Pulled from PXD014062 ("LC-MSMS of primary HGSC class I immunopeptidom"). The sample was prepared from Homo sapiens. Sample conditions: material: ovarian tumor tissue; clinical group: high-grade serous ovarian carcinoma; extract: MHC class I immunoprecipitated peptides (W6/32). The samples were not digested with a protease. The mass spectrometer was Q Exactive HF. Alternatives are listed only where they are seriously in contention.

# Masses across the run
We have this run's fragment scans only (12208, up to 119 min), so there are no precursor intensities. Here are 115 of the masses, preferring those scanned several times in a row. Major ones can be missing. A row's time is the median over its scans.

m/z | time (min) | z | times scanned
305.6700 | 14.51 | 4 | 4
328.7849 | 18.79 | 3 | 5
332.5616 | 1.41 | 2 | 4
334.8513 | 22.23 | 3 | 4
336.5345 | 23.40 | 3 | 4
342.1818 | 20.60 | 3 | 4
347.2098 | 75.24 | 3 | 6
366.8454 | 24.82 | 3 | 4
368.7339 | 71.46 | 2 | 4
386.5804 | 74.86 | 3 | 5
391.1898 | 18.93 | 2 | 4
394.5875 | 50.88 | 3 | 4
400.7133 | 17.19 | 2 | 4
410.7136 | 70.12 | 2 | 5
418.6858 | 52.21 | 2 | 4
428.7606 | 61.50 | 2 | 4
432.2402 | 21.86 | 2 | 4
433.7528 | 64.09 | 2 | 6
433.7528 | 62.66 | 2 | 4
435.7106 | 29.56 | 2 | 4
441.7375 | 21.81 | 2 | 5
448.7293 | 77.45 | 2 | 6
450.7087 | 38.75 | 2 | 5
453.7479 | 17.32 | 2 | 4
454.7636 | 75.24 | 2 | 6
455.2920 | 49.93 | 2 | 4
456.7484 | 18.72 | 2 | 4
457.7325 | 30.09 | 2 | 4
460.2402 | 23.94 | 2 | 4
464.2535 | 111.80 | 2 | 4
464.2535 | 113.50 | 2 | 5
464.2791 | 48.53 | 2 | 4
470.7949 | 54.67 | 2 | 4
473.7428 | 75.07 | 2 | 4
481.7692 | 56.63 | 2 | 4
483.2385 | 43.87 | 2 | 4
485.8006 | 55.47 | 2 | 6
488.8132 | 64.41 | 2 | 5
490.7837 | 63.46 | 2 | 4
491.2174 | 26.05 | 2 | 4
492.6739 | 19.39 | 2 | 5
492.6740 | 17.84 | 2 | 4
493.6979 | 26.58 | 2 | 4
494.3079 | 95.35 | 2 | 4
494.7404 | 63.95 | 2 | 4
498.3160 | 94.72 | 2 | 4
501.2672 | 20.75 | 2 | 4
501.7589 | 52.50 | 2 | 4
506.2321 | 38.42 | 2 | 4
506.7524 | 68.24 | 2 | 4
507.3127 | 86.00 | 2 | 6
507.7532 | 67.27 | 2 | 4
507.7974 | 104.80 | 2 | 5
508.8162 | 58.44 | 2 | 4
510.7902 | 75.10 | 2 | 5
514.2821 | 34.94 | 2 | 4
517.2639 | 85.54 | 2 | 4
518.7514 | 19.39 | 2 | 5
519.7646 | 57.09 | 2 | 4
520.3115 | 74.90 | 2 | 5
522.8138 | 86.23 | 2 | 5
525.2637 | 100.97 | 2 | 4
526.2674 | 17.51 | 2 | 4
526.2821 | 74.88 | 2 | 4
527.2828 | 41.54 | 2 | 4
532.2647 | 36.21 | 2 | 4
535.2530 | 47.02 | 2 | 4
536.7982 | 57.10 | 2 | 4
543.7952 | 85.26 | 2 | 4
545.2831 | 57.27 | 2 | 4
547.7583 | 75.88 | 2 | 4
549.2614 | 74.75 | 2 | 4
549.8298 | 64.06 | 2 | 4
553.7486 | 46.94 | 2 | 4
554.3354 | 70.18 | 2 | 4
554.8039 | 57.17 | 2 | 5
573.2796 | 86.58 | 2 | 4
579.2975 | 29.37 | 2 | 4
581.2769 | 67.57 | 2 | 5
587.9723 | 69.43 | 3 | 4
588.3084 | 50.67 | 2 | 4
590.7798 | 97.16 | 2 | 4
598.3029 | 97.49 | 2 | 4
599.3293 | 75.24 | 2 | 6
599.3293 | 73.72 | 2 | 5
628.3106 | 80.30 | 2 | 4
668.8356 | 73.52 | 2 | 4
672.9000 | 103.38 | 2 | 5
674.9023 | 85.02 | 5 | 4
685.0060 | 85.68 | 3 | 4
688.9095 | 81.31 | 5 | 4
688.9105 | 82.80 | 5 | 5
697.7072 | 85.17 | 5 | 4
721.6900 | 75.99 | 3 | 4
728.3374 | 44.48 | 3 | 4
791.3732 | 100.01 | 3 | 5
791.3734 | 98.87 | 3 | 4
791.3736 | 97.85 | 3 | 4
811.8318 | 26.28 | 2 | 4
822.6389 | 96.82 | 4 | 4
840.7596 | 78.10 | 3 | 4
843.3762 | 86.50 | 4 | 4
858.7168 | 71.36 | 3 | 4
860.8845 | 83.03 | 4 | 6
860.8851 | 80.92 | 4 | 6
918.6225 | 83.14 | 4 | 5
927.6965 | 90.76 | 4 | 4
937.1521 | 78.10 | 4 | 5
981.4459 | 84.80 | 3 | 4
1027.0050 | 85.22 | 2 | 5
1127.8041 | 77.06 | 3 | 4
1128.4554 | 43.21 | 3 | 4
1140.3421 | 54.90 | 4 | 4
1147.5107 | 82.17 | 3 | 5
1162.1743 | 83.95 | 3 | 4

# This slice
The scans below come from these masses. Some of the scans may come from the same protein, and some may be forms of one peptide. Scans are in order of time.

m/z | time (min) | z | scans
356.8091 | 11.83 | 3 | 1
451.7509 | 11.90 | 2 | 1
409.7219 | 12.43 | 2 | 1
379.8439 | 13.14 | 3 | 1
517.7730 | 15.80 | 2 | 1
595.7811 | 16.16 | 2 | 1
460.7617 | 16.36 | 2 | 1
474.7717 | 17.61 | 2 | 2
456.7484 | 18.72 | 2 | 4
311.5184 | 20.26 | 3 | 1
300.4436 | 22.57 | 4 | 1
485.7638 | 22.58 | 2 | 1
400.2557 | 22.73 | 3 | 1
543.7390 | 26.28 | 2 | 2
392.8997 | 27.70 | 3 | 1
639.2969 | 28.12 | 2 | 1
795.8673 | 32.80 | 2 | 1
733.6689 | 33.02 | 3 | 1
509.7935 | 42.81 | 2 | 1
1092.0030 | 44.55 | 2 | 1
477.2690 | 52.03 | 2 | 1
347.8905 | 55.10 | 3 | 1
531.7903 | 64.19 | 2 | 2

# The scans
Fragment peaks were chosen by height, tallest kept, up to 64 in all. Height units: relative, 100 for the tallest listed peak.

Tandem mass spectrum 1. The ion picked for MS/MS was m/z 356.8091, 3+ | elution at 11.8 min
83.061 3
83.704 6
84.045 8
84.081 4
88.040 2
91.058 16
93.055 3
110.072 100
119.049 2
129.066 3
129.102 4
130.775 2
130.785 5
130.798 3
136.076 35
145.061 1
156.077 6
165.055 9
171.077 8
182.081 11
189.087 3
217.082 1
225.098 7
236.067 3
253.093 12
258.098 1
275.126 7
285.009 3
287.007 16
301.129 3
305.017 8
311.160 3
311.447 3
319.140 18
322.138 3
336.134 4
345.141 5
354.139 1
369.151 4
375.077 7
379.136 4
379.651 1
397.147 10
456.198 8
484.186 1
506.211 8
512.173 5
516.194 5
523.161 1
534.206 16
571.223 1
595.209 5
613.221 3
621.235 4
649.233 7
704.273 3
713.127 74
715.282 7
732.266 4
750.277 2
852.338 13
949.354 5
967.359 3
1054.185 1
Ranked matches:
1) TDHGSDHHY 99%
From: RNA-binding protein 7 (RBM7, Q9Y580)
Fragment annotation: immonium H = 110.072, immonium Y = 136.076, y2 = 319.140, y7 = 852.338, internal DH = 253.093, y1 = 182.081, internal DHGS = 397.147, y3 = 456.198, internal DH-CO = 225.098, y6 = 715.282, internal HH = 275.126, y8-H2O = 949.354, b6-H2O = 595.209, b7-H2O = 732.266, b3-H2O = 336.134, b6 = 613.221, a2 = 189.087, y8 = 967.359, y2-H2O = 301.129, immonium D = 88.040, b7 = 750.277, y8++ = 484.186, y4 = 571.223, b3 = 354.139, b2 = 217.082, internal GS = 145.061

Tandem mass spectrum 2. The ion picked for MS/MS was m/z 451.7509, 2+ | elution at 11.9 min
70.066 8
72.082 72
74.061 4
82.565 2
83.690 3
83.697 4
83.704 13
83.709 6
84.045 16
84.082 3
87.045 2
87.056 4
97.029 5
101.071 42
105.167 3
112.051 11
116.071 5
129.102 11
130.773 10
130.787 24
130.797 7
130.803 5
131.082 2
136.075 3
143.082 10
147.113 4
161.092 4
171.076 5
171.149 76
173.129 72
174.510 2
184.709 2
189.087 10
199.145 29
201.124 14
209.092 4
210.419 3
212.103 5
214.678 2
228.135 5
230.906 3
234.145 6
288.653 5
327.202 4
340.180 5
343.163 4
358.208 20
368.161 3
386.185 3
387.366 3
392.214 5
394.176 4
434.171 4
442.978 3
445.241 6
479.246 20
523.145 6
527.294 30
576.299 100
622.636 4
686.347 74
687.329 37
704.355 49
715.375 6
Ranked matches:
1) VVQPSGTSK 99%
From: Enhancer of polycomb homolog 2 (EPC2, Q52LR7)
Fragment annotation: y6 = 576.299, a2 = 171.149, y7-H2O = 686.347, immonium V = 72.082, y7 = 704.355, immonium Q = 101.071, y7-NH3 = 687.329, b2 = 199.145, y5 = 479.246, immonium Q-NH3 = 84.045, y1-H2O = 129.102, internal TS = 189.087, immonium P = 70.066, y2 = 234.145, y4 = 392.214, internal VQ = 228.135, internal TS-H2O = 171.076, y6++ = 288.653, internal TS-CO = 161.092, b3 = 327.202, y1 = 147.113, internal PSGT = 343.163, immonium T = 74.061, immonium K-NH3 = 84.082

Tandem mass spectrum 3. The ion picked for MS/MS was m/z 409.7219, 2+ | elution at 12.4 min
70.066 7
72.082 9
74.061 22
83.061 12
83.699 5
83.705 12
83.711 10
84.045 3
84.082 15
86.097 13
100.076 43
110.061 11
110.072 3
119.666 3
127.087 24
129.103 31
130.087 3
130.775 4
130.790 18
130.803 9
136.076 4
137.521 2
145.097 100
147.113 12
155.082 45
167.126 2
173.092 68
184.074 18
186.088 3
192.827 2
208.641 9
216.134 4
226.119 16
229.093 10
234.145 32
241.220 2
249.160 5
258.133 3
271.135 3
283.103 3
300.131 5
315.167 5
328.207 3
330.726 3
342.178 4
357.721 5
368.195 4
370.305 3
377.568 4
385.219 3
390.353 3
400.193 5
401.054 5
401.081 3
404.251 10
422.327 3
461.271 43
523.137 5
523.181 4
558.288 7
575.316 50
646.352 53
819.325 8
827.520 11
Ranked matches:
1) ATANGGLSK 99%
From: P-selectin glycoprotein ligand 1 (SELPLG, Q14242)
Fragment annotation: a2 = 145.097, b2 = 173.092, y7 = 646.352, y6 = 575.316, b2-H2O = 155.082, y5 = 461.271, y2 = 234.145, y1-H2O = 129.103, immonium T = 74.061, b3-H2O = 226.119, immonium K-NH3 = 84.082, immonium L/I = 86.097, y1 = 147.113, y4 = 404.251, internal NGG = 229.093, y6-NH3 = 558.288, internal ANGG = 300.131, y7-NH3++ = 315.167, a3 = 216.134, internal NGGL = 342.178, y1-NH3 = 130.087, internal AN = 186.088

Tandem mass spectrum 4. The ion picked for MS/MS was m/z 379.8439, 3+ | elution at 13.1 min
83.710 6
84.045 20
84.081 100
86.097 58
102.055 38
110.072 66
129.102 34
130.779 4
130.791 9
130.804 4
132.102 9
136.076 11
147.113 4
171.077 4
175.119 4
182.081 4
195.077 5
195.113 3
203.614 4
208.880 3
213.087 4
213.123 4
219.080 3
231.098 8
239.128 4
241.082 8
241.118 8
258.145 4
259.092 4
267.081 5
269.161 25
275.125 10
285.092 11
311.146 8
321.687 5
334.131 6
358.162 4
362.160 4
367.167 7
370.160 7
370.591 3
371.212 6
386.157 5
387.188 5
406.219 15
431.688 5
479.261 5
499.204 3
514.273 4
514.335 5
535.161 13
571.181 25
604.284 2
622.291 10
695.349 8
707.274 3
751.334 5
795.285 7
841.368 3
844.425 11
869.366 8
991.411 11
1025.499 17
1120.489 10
Ranked matches:
1) KEEESEHHL 99%
From: Enhancer of polycomb homolog 2 (EPC2, Q52LR7) (or a close relative)
Fragment annotation: immonium K-NH3 = 84.081, immonium H = 110.072, immonium L/I = 86.097, immonium E = 102.055, y2 = 269.161, immonium E-H2O = 84.045, y3 = 406.219, y8-H2O = 991.411, y5 = 622.291, y1 = 132.102, b7 = 869.366, b2-NH3 = 241.118, b3-NH3 = 370.160, y6-H2O++ = 367.167, b3 = 387.188, y6 = 751.334, y7-H2O++ = 431.688, b2 = 258.145, y3++ = 203.614, b4-NH3 = 499.204, a7 = 841.368, y5-H2O = 604.284

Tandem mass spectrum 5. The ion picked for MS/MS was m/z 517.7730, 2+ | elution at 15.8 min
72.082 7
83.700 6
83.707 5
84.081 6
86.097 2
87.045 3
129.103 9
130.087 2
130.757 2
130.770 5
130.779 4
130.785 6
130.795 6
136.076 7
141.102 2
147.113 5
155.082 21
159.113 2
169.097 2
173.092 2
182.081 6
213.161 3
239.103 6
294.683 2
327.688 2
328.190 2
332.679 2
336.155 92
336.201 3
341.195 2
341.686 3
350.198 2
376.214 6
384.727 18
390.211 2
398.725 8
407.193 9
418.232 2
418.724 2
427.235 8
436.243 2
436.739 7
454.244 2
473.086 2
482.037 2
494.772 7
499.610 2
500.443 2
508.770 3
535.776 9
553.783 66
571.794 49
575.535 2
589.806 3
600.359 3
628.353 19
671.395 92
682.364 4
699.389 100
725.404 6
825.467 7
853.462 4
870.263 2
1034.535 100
Ranked matches:
1) GRKTGQAPGY 90%
From: Cytochrome c (CYCS, P99999)
Fragment annotation: prec = 1034.535, b7 = 699.389, y3 = 336.155, a7 = 671.395, b6 = 628.353, y4 = 407.193, b9++ = 427.235, b8++ = 398.725, immonium Y = 136.076, a9 = 825.467, y1 = 182.081, y2 = 239.103, immonium K-NH3 = 84.081, b9 = 853.462, b7-NH3 = 682.364, b7-NH3++ = 341.686, prec-H2O++ = 508.770, a6 = 600.359, b7++ = 350.198, b7-H2O++ = 341.195, b8-NH3++ = 390.211, b9-H2O++ = 418.232, b9-NH3++ = 418.724

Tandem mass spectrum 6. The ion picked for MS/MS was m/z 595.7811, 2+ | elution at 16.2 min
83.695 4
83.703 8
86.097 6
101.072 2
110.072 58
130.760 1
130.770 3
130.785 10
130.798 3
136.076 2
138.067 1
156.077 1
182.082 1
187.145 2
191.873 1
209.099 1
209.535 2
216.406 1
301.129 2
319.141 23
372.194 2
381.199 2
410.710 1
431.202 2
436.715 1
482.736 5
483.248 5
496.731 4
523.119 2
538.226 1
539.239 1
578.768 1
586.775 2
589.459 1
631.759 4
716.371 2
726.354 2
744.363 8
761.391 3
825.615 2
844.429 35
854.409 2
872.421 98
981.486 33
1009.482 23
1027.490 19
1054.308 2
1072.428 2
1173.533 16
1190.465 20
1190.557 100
Ranked matches:
1) ITDRGGGSQHY 90%
2) HSCFRIQHY 5%
The evidence is split between these peptides.
Fragment annotation (best match): prec = 1190.557, b9 = 872.421, immonium H = 110.072, a9 = 844.429, a10 = 981.486, b10 = 1009.482, y2 = 319.141, b8 = 744.363, immonium L/I = 86.097, b10-NH3++ = 496.731, y2-H2O = 301.129, b9-H2O = 854.409, y8++ = 431.202, immonium Q = 101.072, immonium Y = 136.076, a8 = 716.371, b8-H2O = 726.354, prec-H2O++ = 586.775, a2 = 187.145, y1 = 182.082, b9++ = 436.715, y10++ = 539.239

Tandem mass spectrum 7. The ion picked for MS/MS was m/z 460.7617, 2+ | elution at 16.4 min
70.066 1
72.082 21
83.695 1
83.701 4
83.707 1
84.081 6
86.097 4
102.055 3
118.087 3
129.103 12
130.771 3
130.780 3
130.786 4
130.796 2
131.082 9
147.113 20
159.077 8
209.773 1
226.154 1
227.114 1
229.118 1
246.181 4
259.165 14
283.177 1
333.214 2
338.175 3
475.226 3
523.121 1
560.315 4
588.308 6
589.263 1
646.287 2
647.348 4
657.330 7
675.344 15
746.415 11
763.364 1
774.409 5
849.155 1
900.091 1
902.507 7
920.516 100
Ranked matches:
1) SRSGSISVK 99%
From: Arginine/serine-rich protein PNISR (PNISR, Q8TF01)
Fragment annotation: prec = 920.516, immonium V = 72.082, y1 = 147.113, b7 = 675.344, y1-H2O = 129.103, a8 = 746.415, b7-H2O = 657.330, b6 = 588.308, immonium K-NH3 = 84.081, b8 = 774.409, immonium L/I = 86.097, y2 = 246.181, a6 = 560.315, a7 = 647.348, b5 = 475.226, b7++ = 338.175, y3 = 333.214, b2-NH3 = 227.114

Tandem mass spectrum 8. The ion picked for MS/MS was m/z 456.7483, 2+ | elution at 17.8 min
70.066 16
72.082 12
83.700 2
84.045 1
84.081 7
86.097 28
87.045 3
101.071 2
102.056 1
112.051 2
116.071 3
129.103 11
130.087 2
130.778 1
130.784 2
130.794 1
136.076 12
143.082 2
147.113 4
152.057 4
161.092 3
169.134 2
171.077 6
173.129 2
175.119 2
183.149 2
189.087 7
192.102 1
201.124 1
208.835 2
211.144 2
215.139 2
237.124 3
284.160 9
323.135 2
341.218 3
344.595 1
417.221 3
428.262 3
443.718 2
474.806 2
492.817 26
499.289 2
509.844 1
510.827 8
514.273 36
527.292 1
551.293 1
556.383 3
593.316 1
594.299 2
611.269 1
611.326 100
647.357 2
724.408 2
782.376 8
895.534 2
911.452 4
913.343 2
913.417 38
Ranked matches:
1) STLPPGNAR 99%
From: Negative regulator of P-body association (NBDY, A0A0U1RRE5)
Fragment annotation: y6 = 611.326, y5 = 514.273, immonium L/I = 86.097, immonium P = 70.066, b3-H2O = 284.160, b2 = 189.087, b2-H2O = 171.077, y4 = 417.221, a2 = 161.092, y1 = 175.119, y7 = 724.408, internal LP-CO = 183.149, y6-NH3 = 594.299, internal TL = 215.139, internal LP = 211.144

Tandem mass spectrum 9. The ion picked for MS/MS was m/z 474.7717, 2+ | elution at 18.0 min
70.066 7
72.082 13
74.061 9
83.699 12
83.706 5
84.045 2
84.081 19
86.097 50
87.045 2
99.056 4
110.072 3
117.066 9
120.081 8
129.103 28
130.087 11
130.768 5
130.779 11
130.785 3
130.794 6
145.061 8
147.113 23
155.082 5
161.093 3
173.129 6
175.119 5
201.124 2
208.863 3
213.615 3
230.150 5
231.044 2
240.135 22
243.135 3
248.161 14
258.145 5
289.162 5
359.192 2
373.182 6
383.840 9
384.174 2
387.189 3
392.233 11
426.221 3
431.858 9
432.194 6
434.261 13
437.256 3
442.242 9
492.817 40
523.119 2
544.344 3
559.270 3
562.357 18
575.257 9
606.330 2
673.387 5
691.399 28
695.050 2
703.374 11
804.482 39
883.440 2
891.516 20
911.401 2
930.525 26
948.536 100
Ranked matches:
1) GSLEKSVTK 99%
From: Integrator complex subunit 4 (INTS4, Q96HW7)
Fragment annotation: prec = 948.536, immonium L/I = 86.097, y7 = 804.482, y1-H2O = 129.103, y6 = 691.399, y1 = 147.113, b3-H2O = 240.135, y8 = 891.516, immonium K-NH3 = 84.081, y5 = 562.357, y2 = 248.161, immonium V = 72.082, y4 = 434.261, y1-NH3 = 130.087, a2 = 117.066, immonium T = 74.061, b2 = 145.061, internal SL-CO = 173.129, a3 = 230.150, y6-H2O = 673.387, b3 = 258.145, internal LE = 243.135, y5-H2O = 544.344, b4 = 387.189, y8-H2O++ = 437.256, internal SL = 201.124, a4 = 359.192, immonium E-H2O = 84.045

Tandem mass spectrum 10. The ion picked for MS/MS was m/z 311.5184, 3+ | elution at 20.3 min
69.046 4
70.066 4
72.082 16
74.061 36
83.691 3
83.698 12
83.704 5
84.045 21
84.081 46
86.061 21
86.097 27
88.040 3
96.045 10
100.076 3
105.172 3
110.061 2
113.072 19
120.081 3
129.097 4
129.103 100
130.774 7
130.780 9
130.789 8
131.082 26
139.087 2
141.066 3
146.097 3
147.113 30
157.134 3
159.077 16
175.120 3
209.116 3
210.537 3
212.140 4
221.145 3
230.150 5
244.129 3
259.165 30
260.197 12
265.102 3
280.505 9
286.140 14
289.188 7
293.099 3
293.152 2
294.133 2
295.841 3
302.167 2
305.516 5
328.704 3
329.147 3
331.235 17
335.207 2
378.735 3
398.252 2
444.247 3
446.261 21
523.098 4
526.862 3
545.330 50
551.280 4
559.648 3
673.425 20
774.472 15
Ranked matches:
1) GTTKVDALK 99%
From: Mitochondrial inner membrane protein Mpv17 (MPV17, P39210)
Fragment annotation: y1-H2O = 129.103, y5 = 545.330, immonium K-NH3 = 84.081, y1++ = 74.061, y1 = 147.113, immonium L/I = 86.097, a2 = 131.082, y4 = 446.261, y6 = 673.425, y3 = 331.235, b2 = 159.077, immonium V = 72.082, y7 = 774.472, internal VDA = 286.140, y2 = 260.197, prec-H2O+++ = 305.516, internal TK = 230.150, internal TK-H2O = 212.140, y7-H2O++ = 378.735, b2-H2O = 141.066, immonium D = 88.040, y6-NH3++ = 328.704, internal TKVD = 444.247

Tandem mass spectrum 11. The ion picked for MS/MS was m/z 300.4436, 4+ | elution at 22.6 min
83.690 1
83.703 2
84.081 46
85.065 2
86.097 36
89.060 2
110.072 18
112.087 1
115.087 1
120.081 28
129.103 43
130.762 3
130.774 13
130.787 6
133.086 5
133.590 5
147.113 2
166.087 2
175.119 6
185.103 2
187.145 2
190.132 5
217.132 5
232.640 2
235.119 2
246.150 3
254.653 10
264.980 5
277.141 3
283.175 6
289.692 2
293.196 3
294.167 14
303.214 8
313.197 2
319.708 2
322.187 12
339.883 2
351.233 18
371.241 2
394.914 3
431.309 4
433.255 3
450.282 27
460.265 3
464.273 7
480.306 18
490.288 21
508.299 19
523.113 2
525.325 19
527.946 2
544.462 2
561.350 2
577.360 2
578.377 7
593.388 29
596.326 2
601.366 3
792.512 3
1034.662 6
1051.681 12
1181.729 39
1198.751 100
Ranked matches:
1) HRITIKKRF 99%
From: H/ACA ribonucleoprotein complex subunit 3 (NOP10, Q9NPE3)
Fragment annotation: prec = 1198.751, immonium K-NH3 = 84.081, immonium L/I = 86.097, immonium F = 120.081, y3 = 450.282, b4-H2O = 490.288, b4 = 508.299, a4 = 480.306, immonium H = 110.072, b2 = 294.167, y2 = 322.187, b4++ = 254.653, y4 = 578.377, y3-NH3++ = 217.132, y3-NH3 = 433.255, b7+++ = 293.196, b2-NH3 = 277.141, y6 = 792.512, y4++ = 289.692, y1 = 166.087, y4-NH3 = 561.350, internal RIT = 371.241, immonium R-NH3 = 112.087

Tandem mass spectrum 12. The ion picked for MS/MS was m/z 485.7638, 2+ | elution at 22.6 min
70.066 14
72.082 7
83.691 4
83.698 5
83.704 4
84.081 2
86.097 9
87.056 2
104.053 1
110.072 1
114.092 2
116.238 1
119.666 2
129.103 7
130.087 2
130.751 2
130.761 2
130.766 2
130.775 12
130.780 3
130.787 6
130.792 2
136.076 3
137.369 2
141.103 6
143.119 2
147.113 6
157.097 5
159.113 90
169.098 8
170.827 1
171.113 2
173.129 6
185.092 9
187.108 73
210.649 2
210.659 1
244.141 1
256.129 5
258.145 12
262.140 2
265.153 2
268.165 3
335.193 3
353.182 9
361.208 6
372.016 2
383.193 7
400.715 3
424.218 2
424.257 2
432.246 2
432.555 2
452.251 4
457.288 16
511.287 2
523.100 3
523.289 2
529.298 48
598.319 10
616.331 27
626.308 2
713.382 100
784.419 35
Ranked matches:
1) SVAPSPAVDK 99%
From: Lysine-specific demethylase 5C (KDM5C, P41229)
Fragment annotation: y7 = 713.382, a2 = 159.113, b2 = 187.108, y5 = 529.298, y8 = 784.419, y6 = 616.331, immonium P = 70.066, b3 = 258.145, y6-H2O = 598.319, internal APSP = 353.182, internal PS = 185.092, b2-H2O = 169.098, internal PAVD = 383.193, immonium V = 72.082, y1-H2O = 129.103, y3 = 361.208, y1 = 147.113, internal APS = 256.129, internal PS-CO = 157.097, internal PSPAV = 452.251, internal VAP = 268.165, y2 = 262.140, y4 = 432.246, y5-H2O = 511.287, internal VA-CO = 143.119, b5-H2O = 424.218, y5++ = 265.153, immonium K-NH3 = 84.081, y1-NH3 = 130.087, internal VA = 171.113

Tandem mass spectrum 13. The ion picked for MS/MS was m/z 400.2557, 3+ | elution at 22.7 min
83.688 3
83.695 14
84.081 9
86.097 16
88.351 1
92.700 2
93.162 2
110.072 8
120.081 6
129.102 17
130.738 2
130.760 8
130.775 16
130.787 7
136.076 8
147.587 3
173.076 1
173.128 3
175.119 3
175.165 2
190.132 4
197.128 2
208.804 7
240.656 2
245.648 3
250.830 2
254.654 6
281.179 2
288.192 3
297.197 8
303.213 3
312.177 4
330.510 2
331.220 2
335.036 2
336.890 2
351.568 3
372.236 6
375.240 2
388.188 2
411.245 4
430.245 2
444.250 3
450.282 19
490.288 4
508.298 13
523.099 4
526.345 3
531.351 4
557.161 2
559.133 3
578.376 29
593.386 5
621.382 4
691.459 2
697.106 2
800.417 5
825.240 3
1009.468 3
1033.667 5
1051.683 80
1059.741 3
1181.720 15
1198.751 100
The same neutral mass as scan 11, in a different charge state and at about the same time. Shared peaks include that scan's b4, b4++, y3 and y4.
Ranked matches:
1) HRITIKKRF 99%
From: H/ACA ribonucleoprotein complex subunit 3 (NOP10, Q9NPE3)
Fragment annotation: prec = 1198.751, y4 = 578.376, y3 = 450.282, immonium L/I = 86.097, b4 = 508.298, immonium K-NH3 = 84.081, immonium H = 110.072, immonium F = 120.081, b4++ = 254.654, b8 = 1033.667, a5 = 593.386, y8++ = 531.351, b4-H2O = 490.288, b5 = 621.382, b4-H2O++ = 245.648, b2++ = 147.587, y5 = 691.459, y4-NH3++ = 281.179, b6++ = 375.240

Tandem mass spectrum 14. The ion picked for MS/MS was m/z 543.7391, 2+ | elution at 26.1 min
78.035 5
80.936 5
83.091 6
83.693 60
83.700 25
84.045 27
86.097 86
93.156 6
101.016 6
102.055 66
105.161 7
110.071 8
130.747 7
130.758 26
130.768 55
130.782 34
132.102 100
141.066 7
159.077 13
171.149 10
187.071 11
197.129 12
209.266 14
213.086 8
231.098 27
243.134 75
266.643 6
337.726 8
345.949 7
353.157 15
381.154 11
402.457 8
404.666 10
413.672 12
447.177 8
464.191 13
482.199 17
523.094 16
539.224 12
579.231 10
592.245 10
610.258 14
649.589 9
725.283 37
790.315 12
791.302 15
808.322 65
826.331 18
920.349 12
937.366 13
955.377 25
Ranked matches:
1) GEGHTQDTEL 99%
From: HLA class I histocompatibility antigen, alpha chain E (HLA-E, P13747)
Fragment annotation: y1 = 132.102, immonium L/I = 86.097, y2-H2O = 243.134, immonium E = 102.055, b8-H2O = 808.322, b7 = 725.283, immonium E-H2O = 84.045, internal TE = 231.098, b9 = 955.377, b8 = 826.331, b5 = 482.199, a4 = 353.157, b6 = 610.258, a2 = 159.077, b9-H2O = 937.366, b5-H2O = 464.191, b8++ = 413.672, b4 = 381.154, b2 = 187.071, b8-H2O++ = 404.666, b6-H2O = 592.245, immonium H = 110.071, internal TE-H2O = 213.086

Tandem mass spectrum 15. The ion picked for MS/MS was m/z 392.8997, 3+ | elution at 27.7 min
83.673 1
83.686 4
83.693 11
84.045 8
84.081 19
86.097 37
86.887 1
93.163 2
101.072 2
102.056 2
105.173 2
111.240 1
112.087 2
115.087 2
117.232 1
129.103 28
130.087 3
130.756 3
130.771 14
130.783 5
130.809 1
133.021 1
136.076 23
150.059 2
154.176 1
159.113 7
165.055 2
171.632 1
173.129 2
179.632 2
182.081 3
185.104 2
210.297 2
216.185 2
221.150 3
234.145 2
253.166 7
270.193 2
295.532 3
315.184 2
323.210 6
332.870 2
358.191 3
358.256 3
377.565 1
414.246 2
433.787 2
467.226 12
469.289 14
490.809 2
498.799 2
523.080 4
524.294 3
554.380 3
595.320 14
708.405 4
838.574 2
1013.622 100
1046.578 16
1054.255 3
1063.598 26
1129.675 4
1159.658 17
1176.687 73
Ranked matches:
1) IRAQLKREY 99%
From: NADH dehydrogenase [ubiquinone] 1 beta subcomplex subunit 4 (NDUFB4, O95168)
Fragment annotation: prec = 1176.687, immonium L/I = 86.097, y8 = 1063.598, immonium Y = 136.076, immonium K-NH3 = 84.081, y8-NH3 = 1046.578, y4 = 595.320, b4 = 469.289, y3 = 467.226, immonium E-H2O = 84.045, b2-NH3 = 253.166, y5 = 708.405, y1 = 182.081, b2 = 270.193, immonium R-NH3 = 112.087, b7++ = 433.787, immonium Q = 101.072, internal KRE = 414.246, immonium E = 102.056

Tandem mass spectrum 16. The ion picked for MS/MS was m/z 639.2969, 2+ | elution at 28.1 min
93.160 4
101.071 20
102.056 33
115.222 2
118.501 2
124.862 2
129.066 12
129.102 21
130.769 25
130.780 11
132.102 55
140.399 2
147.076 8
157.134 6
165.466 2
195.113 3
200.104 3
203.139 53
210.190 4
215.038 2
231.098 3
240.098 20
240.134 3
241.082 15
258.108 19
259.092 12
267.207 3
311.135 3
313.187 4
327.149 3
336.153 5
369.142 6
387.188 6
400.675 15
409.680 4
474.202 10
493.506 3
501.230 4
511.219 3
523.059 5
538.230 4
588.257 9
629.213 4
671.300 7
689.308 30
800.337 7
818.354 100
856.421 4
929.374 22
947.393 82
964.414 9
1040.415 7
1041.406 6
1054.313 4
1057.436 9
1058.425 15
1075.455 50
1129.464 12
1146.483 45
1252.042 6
Ranked matches:
1) KEENSTEEQAL 99%
From: Something about silencing protein 10 (UTP3, Q9NQZ2)
Fragment annotation: b7 = 818.354, b8 = 947.393, y1 = 132.102, y2 = 203.139, b9 = 1075.455, b10 = 1146.483, immonium E = 102.056, b6 = 689.308, internal EQ-H2O = 240.098, immonium Q = 101.071, internal EQ = 258.108, b7-H2O++ = 400.675, b9-NH3 = 1058.425, internal EE-H2O = 241.082, internal EE = 259.092, b10-NH3 = 1129.464, b8++ = 474.202, b5 = 588.257, b9-H2O = 1057.436, b6-H2O = 671.300, b7-H2O = 800.337, b3 = 387.188, b6-H2O++ = 336.153, b4 = 501.230, b7++ = 409.680, y3-H2O = 313.187, b9++ = 538.230, internal QA = 200.104, internal TE = 231.098, b2-H2O = 240.134

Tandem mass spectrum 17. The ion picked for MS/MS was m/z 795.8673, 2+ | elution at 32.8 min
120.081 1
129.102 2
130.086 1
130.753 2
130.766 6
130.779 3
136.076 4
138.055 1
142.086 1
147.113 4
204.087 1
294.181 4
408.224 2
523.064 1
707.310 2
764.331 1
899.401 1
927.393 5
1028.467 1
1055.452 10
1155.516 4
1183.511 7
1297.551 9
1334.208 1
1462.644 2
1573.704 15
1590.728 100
Ranked matches:
1) SGYQRDGYQQNFK 99%
From: Caprin-1 (CAPRIN1, Q14444)
Fragment annotation: prec = 1590.728, b9 = 1055.452, b11 = 1297.551, b10 = 1183.511, b8 = 927.393, immonium Y = 136.076, y1 = 147.113, y2 = 294.181, a10 = 1155.516, y1-H2O = 129.102, b6 = 707.310, y3 = 408.224, y1-NH3 = 130.086, a8 = 899.401, immonium F = 120.081, b7 = 764.331

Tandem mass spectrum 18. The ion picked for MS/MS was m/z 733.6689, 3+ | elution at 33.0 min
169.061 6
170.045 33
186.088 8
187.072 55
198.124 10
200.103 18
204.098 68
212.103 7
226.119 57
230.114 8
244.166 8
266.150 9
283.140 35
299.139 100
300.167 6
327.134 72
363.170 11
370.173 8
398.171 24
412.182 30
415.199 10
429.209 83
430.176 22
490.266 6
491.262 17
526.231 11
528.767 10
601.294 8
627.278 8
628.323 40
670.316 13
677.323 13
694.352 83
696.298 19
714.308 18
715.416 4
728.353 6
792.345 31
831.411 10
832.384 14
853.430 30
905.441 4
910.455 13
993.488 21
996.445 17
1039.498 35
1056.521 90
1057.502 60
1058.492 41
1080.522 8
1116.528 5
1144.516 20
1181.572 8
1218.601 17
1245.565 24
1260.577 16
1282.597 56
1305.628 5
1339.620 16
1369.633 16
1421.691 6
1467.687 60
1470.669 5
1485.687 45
Ranked matches:
1) YYAQTSPQGM[Oxidation]PQHPPAPQGQ 99%
From: Far upstream element-binding protein 1 (FUBP1, Q96AE4)
Fragment annotation: a2 = 299.139, y10 = 1056.521, y4 = 429.209, y7 = 694.352, b2 = 327.134, y2 = 204.098, internal PQ = 226.119, y2-NH3 = 187.072, y14 = 1485.687, internal PQHPPA = 628.323, y10-NH3 = 1039.498, internal PQG = 283.140, y4-NH3 = 412.182, b3 = 398.171, internal PQGM[Oxidation] = 430.176, b6-H2O = 696.298, b6 = 714.308, internal AQ = 200.103, internal PPAPQ = 491.262, b9 = 996.445, y12 = 1260.577, y7-NH3 = 677.323, b4 = 526.231, y8 = 831.411, y10++ = 528.767, internal PQ-CO = 198.124, internal PPA = 266.150, internal QT = 230.114, a3 = 370.173, b5 = 627.278, y2-H2O = 186.088, internal QT-H2O = 212.103, y14-CH4SO = 1421.691

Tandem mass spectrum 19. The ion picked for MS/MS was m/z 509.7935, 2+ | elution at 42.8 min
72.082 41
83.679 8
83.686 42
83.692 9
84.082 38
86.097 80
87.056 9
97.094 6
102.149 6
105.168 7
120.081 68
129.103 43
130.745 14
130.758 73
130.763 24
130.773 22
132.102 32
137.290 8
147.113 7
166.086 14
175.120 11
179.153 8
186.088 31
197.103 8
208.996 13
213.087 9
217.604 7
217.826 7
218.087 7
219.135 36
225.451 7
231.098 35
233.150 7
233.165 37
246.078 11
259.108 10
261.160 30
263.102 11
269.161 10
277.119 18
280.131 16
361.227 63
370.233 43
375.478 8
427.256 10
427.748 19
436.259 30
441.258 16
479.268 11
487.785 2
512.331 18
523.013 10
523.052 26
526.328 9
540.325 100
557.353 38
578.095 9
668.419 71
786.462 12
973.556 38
Ranked matches:
1) GRNIVKANF 99%
From: Plexin-D1 (PLXND1, Q9Y4D7)
Fragment annotation: b5 = 540.325, immonium L/I = 86.097, b6 = 668.419, immonium F = 120.081, b7-H2O++ = 361.227, b7++ = 370.233, immonium V = 72.082, immonium K-NH3 = 84.082, a5 = 512.331, b4 = 441.258, y2 = 280.131, y1 = 166.086, y2-NH3 = 263.102, y4 = 479.268, b8++ = 427.256, immonium N = 87.056, b2-NH3 = 197.103

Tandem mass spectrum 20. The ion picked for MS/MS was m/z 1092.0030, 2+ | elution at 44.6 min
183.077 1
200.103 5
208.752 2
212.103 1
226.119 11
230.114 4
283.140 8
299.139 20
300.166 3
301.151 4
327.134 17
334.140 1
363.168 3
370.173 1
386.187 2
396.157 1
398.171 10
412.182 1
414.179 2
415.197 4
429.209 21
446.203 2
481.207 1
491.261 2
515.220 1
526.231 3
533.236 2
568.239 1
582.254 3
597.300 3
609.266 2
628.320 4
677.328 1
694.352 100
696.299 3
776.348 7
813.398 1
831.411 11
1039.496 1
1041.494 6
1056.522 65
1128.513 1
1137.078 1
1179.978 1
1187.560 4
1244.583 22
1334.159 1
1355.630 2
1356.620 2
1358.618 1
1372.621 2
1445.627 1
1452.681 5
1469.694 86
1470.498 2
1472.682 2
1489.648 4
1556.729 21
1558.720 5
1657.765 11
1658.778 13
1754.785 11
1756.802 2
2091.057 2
Relative to scan 18, this peptide measures about 15.99 Da lighter. The peaks in common include scan 18's b2, b3, b4, y4, y7, y8 and y10. Shifted by that mass: scan 18's y12 to 1244.583, y14 to 1469.694.
Ranked matches:
1) YYAQTSPQGMPQHPPAPQGQ 99%
From: Far upstream element-binding protein 1 (FUBP1, Q96AE4)
Fragment annotation: y7 = 694.352, y14 = 1469.694, y10 = 1056.522, y12 = 1244.583, y4 = 429.209, y15 = 1556.729, a2 = 299.139, b2 = 327.134, y16 isotope = 1658.778, b16 = 1754.785, y16 = 1657.765, y8 = 831.411, internal PQ = 226.119, b3 = 398.171, internal PQG = 283.140, y14-NH3 = 1452.681, internal AQ = 200.103, internal PQHPPA = 628.320, internal AQT = 301.151, internal QT = 230.114, b13 = 1489.648, y11 = 1187.560, y6 = 597.300, internal YAQ = 363.168, b6-H2O = 696.299, b4 = 526.231, internal PPAPQ = 491.261, internal PQGM = 414.179, b5-H2O = 609.266, y10-NH3 = 1039.496, a3 = 370.173, internal QT-H2O = 212.103, y7-NH3 = 677.328, y4-NH3 = 412.182

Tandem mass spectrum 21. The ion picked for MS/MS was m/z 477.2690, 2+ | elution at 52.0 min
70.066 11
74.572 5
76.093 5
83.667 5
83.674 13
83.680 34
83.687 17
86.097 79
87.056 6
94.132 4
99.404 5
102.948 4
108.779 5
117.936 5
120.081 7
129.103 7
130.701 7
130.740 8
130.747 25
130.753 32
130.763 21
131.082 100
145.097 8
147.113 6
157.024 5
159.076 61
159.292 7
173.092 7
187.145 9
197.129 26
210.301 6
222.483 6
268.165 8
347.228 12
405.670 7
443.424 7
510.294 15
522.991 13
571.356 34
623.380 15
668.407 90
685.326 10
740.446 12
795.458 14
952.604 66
Ranked matches:
1) GTTAYISLK 95%
From: Prostaglandin reductase 3 (PTGR3, Q8N4Q0)
Fragment annotation: a2 = 131.082, immonium L/I = 86.097, b2 = 159.076, y5 = 623.380, y7 = 795.458, y3 = 347.228, y1-H2O = 129.103, y1 = 147.113

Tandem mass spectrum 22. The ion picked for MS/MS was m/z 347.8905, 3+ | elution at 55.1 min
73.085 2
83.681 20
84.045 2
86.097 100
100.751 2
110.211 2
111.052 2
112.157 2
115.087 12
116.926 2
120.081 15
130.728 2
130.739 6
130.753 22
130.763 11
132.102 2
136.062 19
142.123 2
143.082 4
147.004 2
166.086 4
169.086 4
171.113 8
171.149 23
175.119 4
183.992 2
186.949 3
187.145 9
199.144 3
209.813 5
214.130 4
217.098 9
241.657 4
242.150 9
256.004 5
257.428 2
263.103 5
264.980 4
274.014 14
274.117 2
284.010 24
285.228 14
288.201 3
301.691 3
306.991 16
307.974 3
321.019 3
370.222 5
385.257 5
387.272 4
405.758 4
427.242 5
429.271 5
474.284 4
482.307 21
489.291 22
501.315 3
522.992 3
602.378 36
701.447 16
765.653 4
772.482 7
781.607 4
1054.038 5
Ranked matches:
1) VVAAVIWRK 99%
From: HLA class I histocompatibility antigen, alpha chain E (HLA-E, P13747)
Fragment annotation: immonium L/I = 86.097, y4 = 602.378, a2 = 171.149, y3 = 489.291, y5 = 701.447, internal VAA = 242.150, y6 = 772.482, b2 = 199.144, y4++ = 301.691

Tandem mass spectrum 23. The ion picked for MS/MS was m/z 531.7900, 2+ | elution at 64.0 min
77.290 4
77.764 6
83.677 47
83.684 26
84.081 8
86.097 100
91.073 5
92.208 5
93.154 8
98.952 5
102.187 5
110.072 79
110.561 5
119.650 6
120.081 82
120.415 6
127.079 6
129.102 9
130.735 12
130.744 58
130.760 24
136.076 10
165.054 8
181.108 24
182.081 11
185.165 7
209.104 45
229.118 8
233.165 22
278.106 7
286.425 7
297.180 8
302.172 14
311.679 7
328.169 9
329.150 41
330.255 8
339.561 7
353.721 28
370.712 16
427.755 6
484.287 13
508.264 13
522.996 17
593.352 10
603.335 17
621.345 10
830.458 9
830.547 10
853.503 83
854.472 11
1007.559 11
Ranked matches:
1) HANGKILFY 99%
From: Oncostatin-M-specific receptor subunit beta (OSMR, Q99650)
Fragment annotation: immonium L/I = 86.097, immonium F = 120.081, immonium H = 110.072, b2 = 209.104, y2 = 329.150, a2 = 181.108, b6-H2O = 603.335, b6-H2O++ = 302.172, b5 = 508.264, y1 = 182.081, y7 = 854.472, b6 = 621.345, immonium Y = 136.076, a6 = 593.352, immonium K-NH3 = 84.081

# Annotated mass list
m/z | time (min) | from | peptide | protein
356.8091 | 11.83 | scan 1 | TDHGSDHHY | RBM7
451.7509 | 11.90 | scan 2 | VVQPSGTSK | EPC2
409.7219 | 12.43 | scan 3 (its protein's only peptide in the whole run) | ATANGGLSK | SELPLG (rests on one peptide)
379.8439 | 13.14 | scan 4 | KEEESEHHL | EPC2 (or a close relative)
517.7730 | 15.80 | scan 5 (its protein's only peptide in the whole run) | GRKTGQAPGY | CYCS (rests on one peptide)
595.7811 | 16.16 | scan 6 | ITDRGGGSQHY | -
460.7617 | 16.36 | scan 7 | SRSGSISVK | PNISR
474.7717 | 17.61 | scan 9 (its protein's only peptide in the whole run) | GSLEKSVTK | INTS4 (rests on one peptide)
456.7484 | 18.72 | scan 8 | STLPPGNAR | NBDY
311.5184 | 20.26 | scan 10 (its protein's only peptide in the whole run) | GTTKVDALK | MPV17 (rests on one peptide)
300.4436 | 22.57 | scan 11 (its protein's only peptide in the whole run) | HRITIKKRF | NOP10 (rests on one peptide)
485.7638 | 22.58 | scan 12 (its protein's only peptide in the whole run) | SVAPSPAVDK | KDM5C (rests on one peptide)
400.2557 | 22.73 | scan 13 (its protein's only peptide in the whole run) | HRITIKKRF | NOP10 (rests on one peptide)
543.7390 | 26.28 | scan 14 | GEGHTQDTEL | HLA-E
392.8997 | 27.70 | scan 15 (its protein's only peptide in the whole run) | IRAQLKREY | NDUFB4 (rests on one peptide)
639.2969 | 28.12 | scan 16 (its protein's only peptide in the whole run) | KEENSTEEQAL | UTP3 (rests on one peptide)
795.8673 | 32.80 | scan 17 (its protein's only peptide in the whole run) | SGYQRDGYQQNFK | CAPRIN1 (rests on one peptide)
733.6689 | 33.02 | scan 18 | YYAQTSPQGM[Oxidation]PQHPPAPQGQ | FUBP1
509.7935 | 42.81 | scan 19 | GRNIVKANF | PLXND1
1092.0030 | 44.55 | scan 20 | YYAQTSPQGMPQHPPAPQGQ | FUBP1
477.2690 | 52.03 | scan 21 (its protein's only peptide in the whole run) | GTTAYISLK | PTGR3 (rests on one peptide)
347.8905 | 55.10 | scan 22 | VVAAVIWRK | HLA-E
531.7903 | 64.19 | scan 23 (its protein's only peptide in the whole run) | HANGKILFY | OSMR (rests on one peptide)

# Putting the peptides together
- Scans 2 and 4: 2 peptides of Enhancer of polycomb homolog 2 (EPC2, Q52LR7). These scans cover residues 47-55 and 668-676 of its 807 residues. 1 of the peptides could also come from a close relative.
- Scans 14 and 22: 2 peptides of HLA class I histocompatibility antigen, alpha chain E (HLA-E, P13747). These scans cover residues 242-251 and 323-331 of its 358 residues.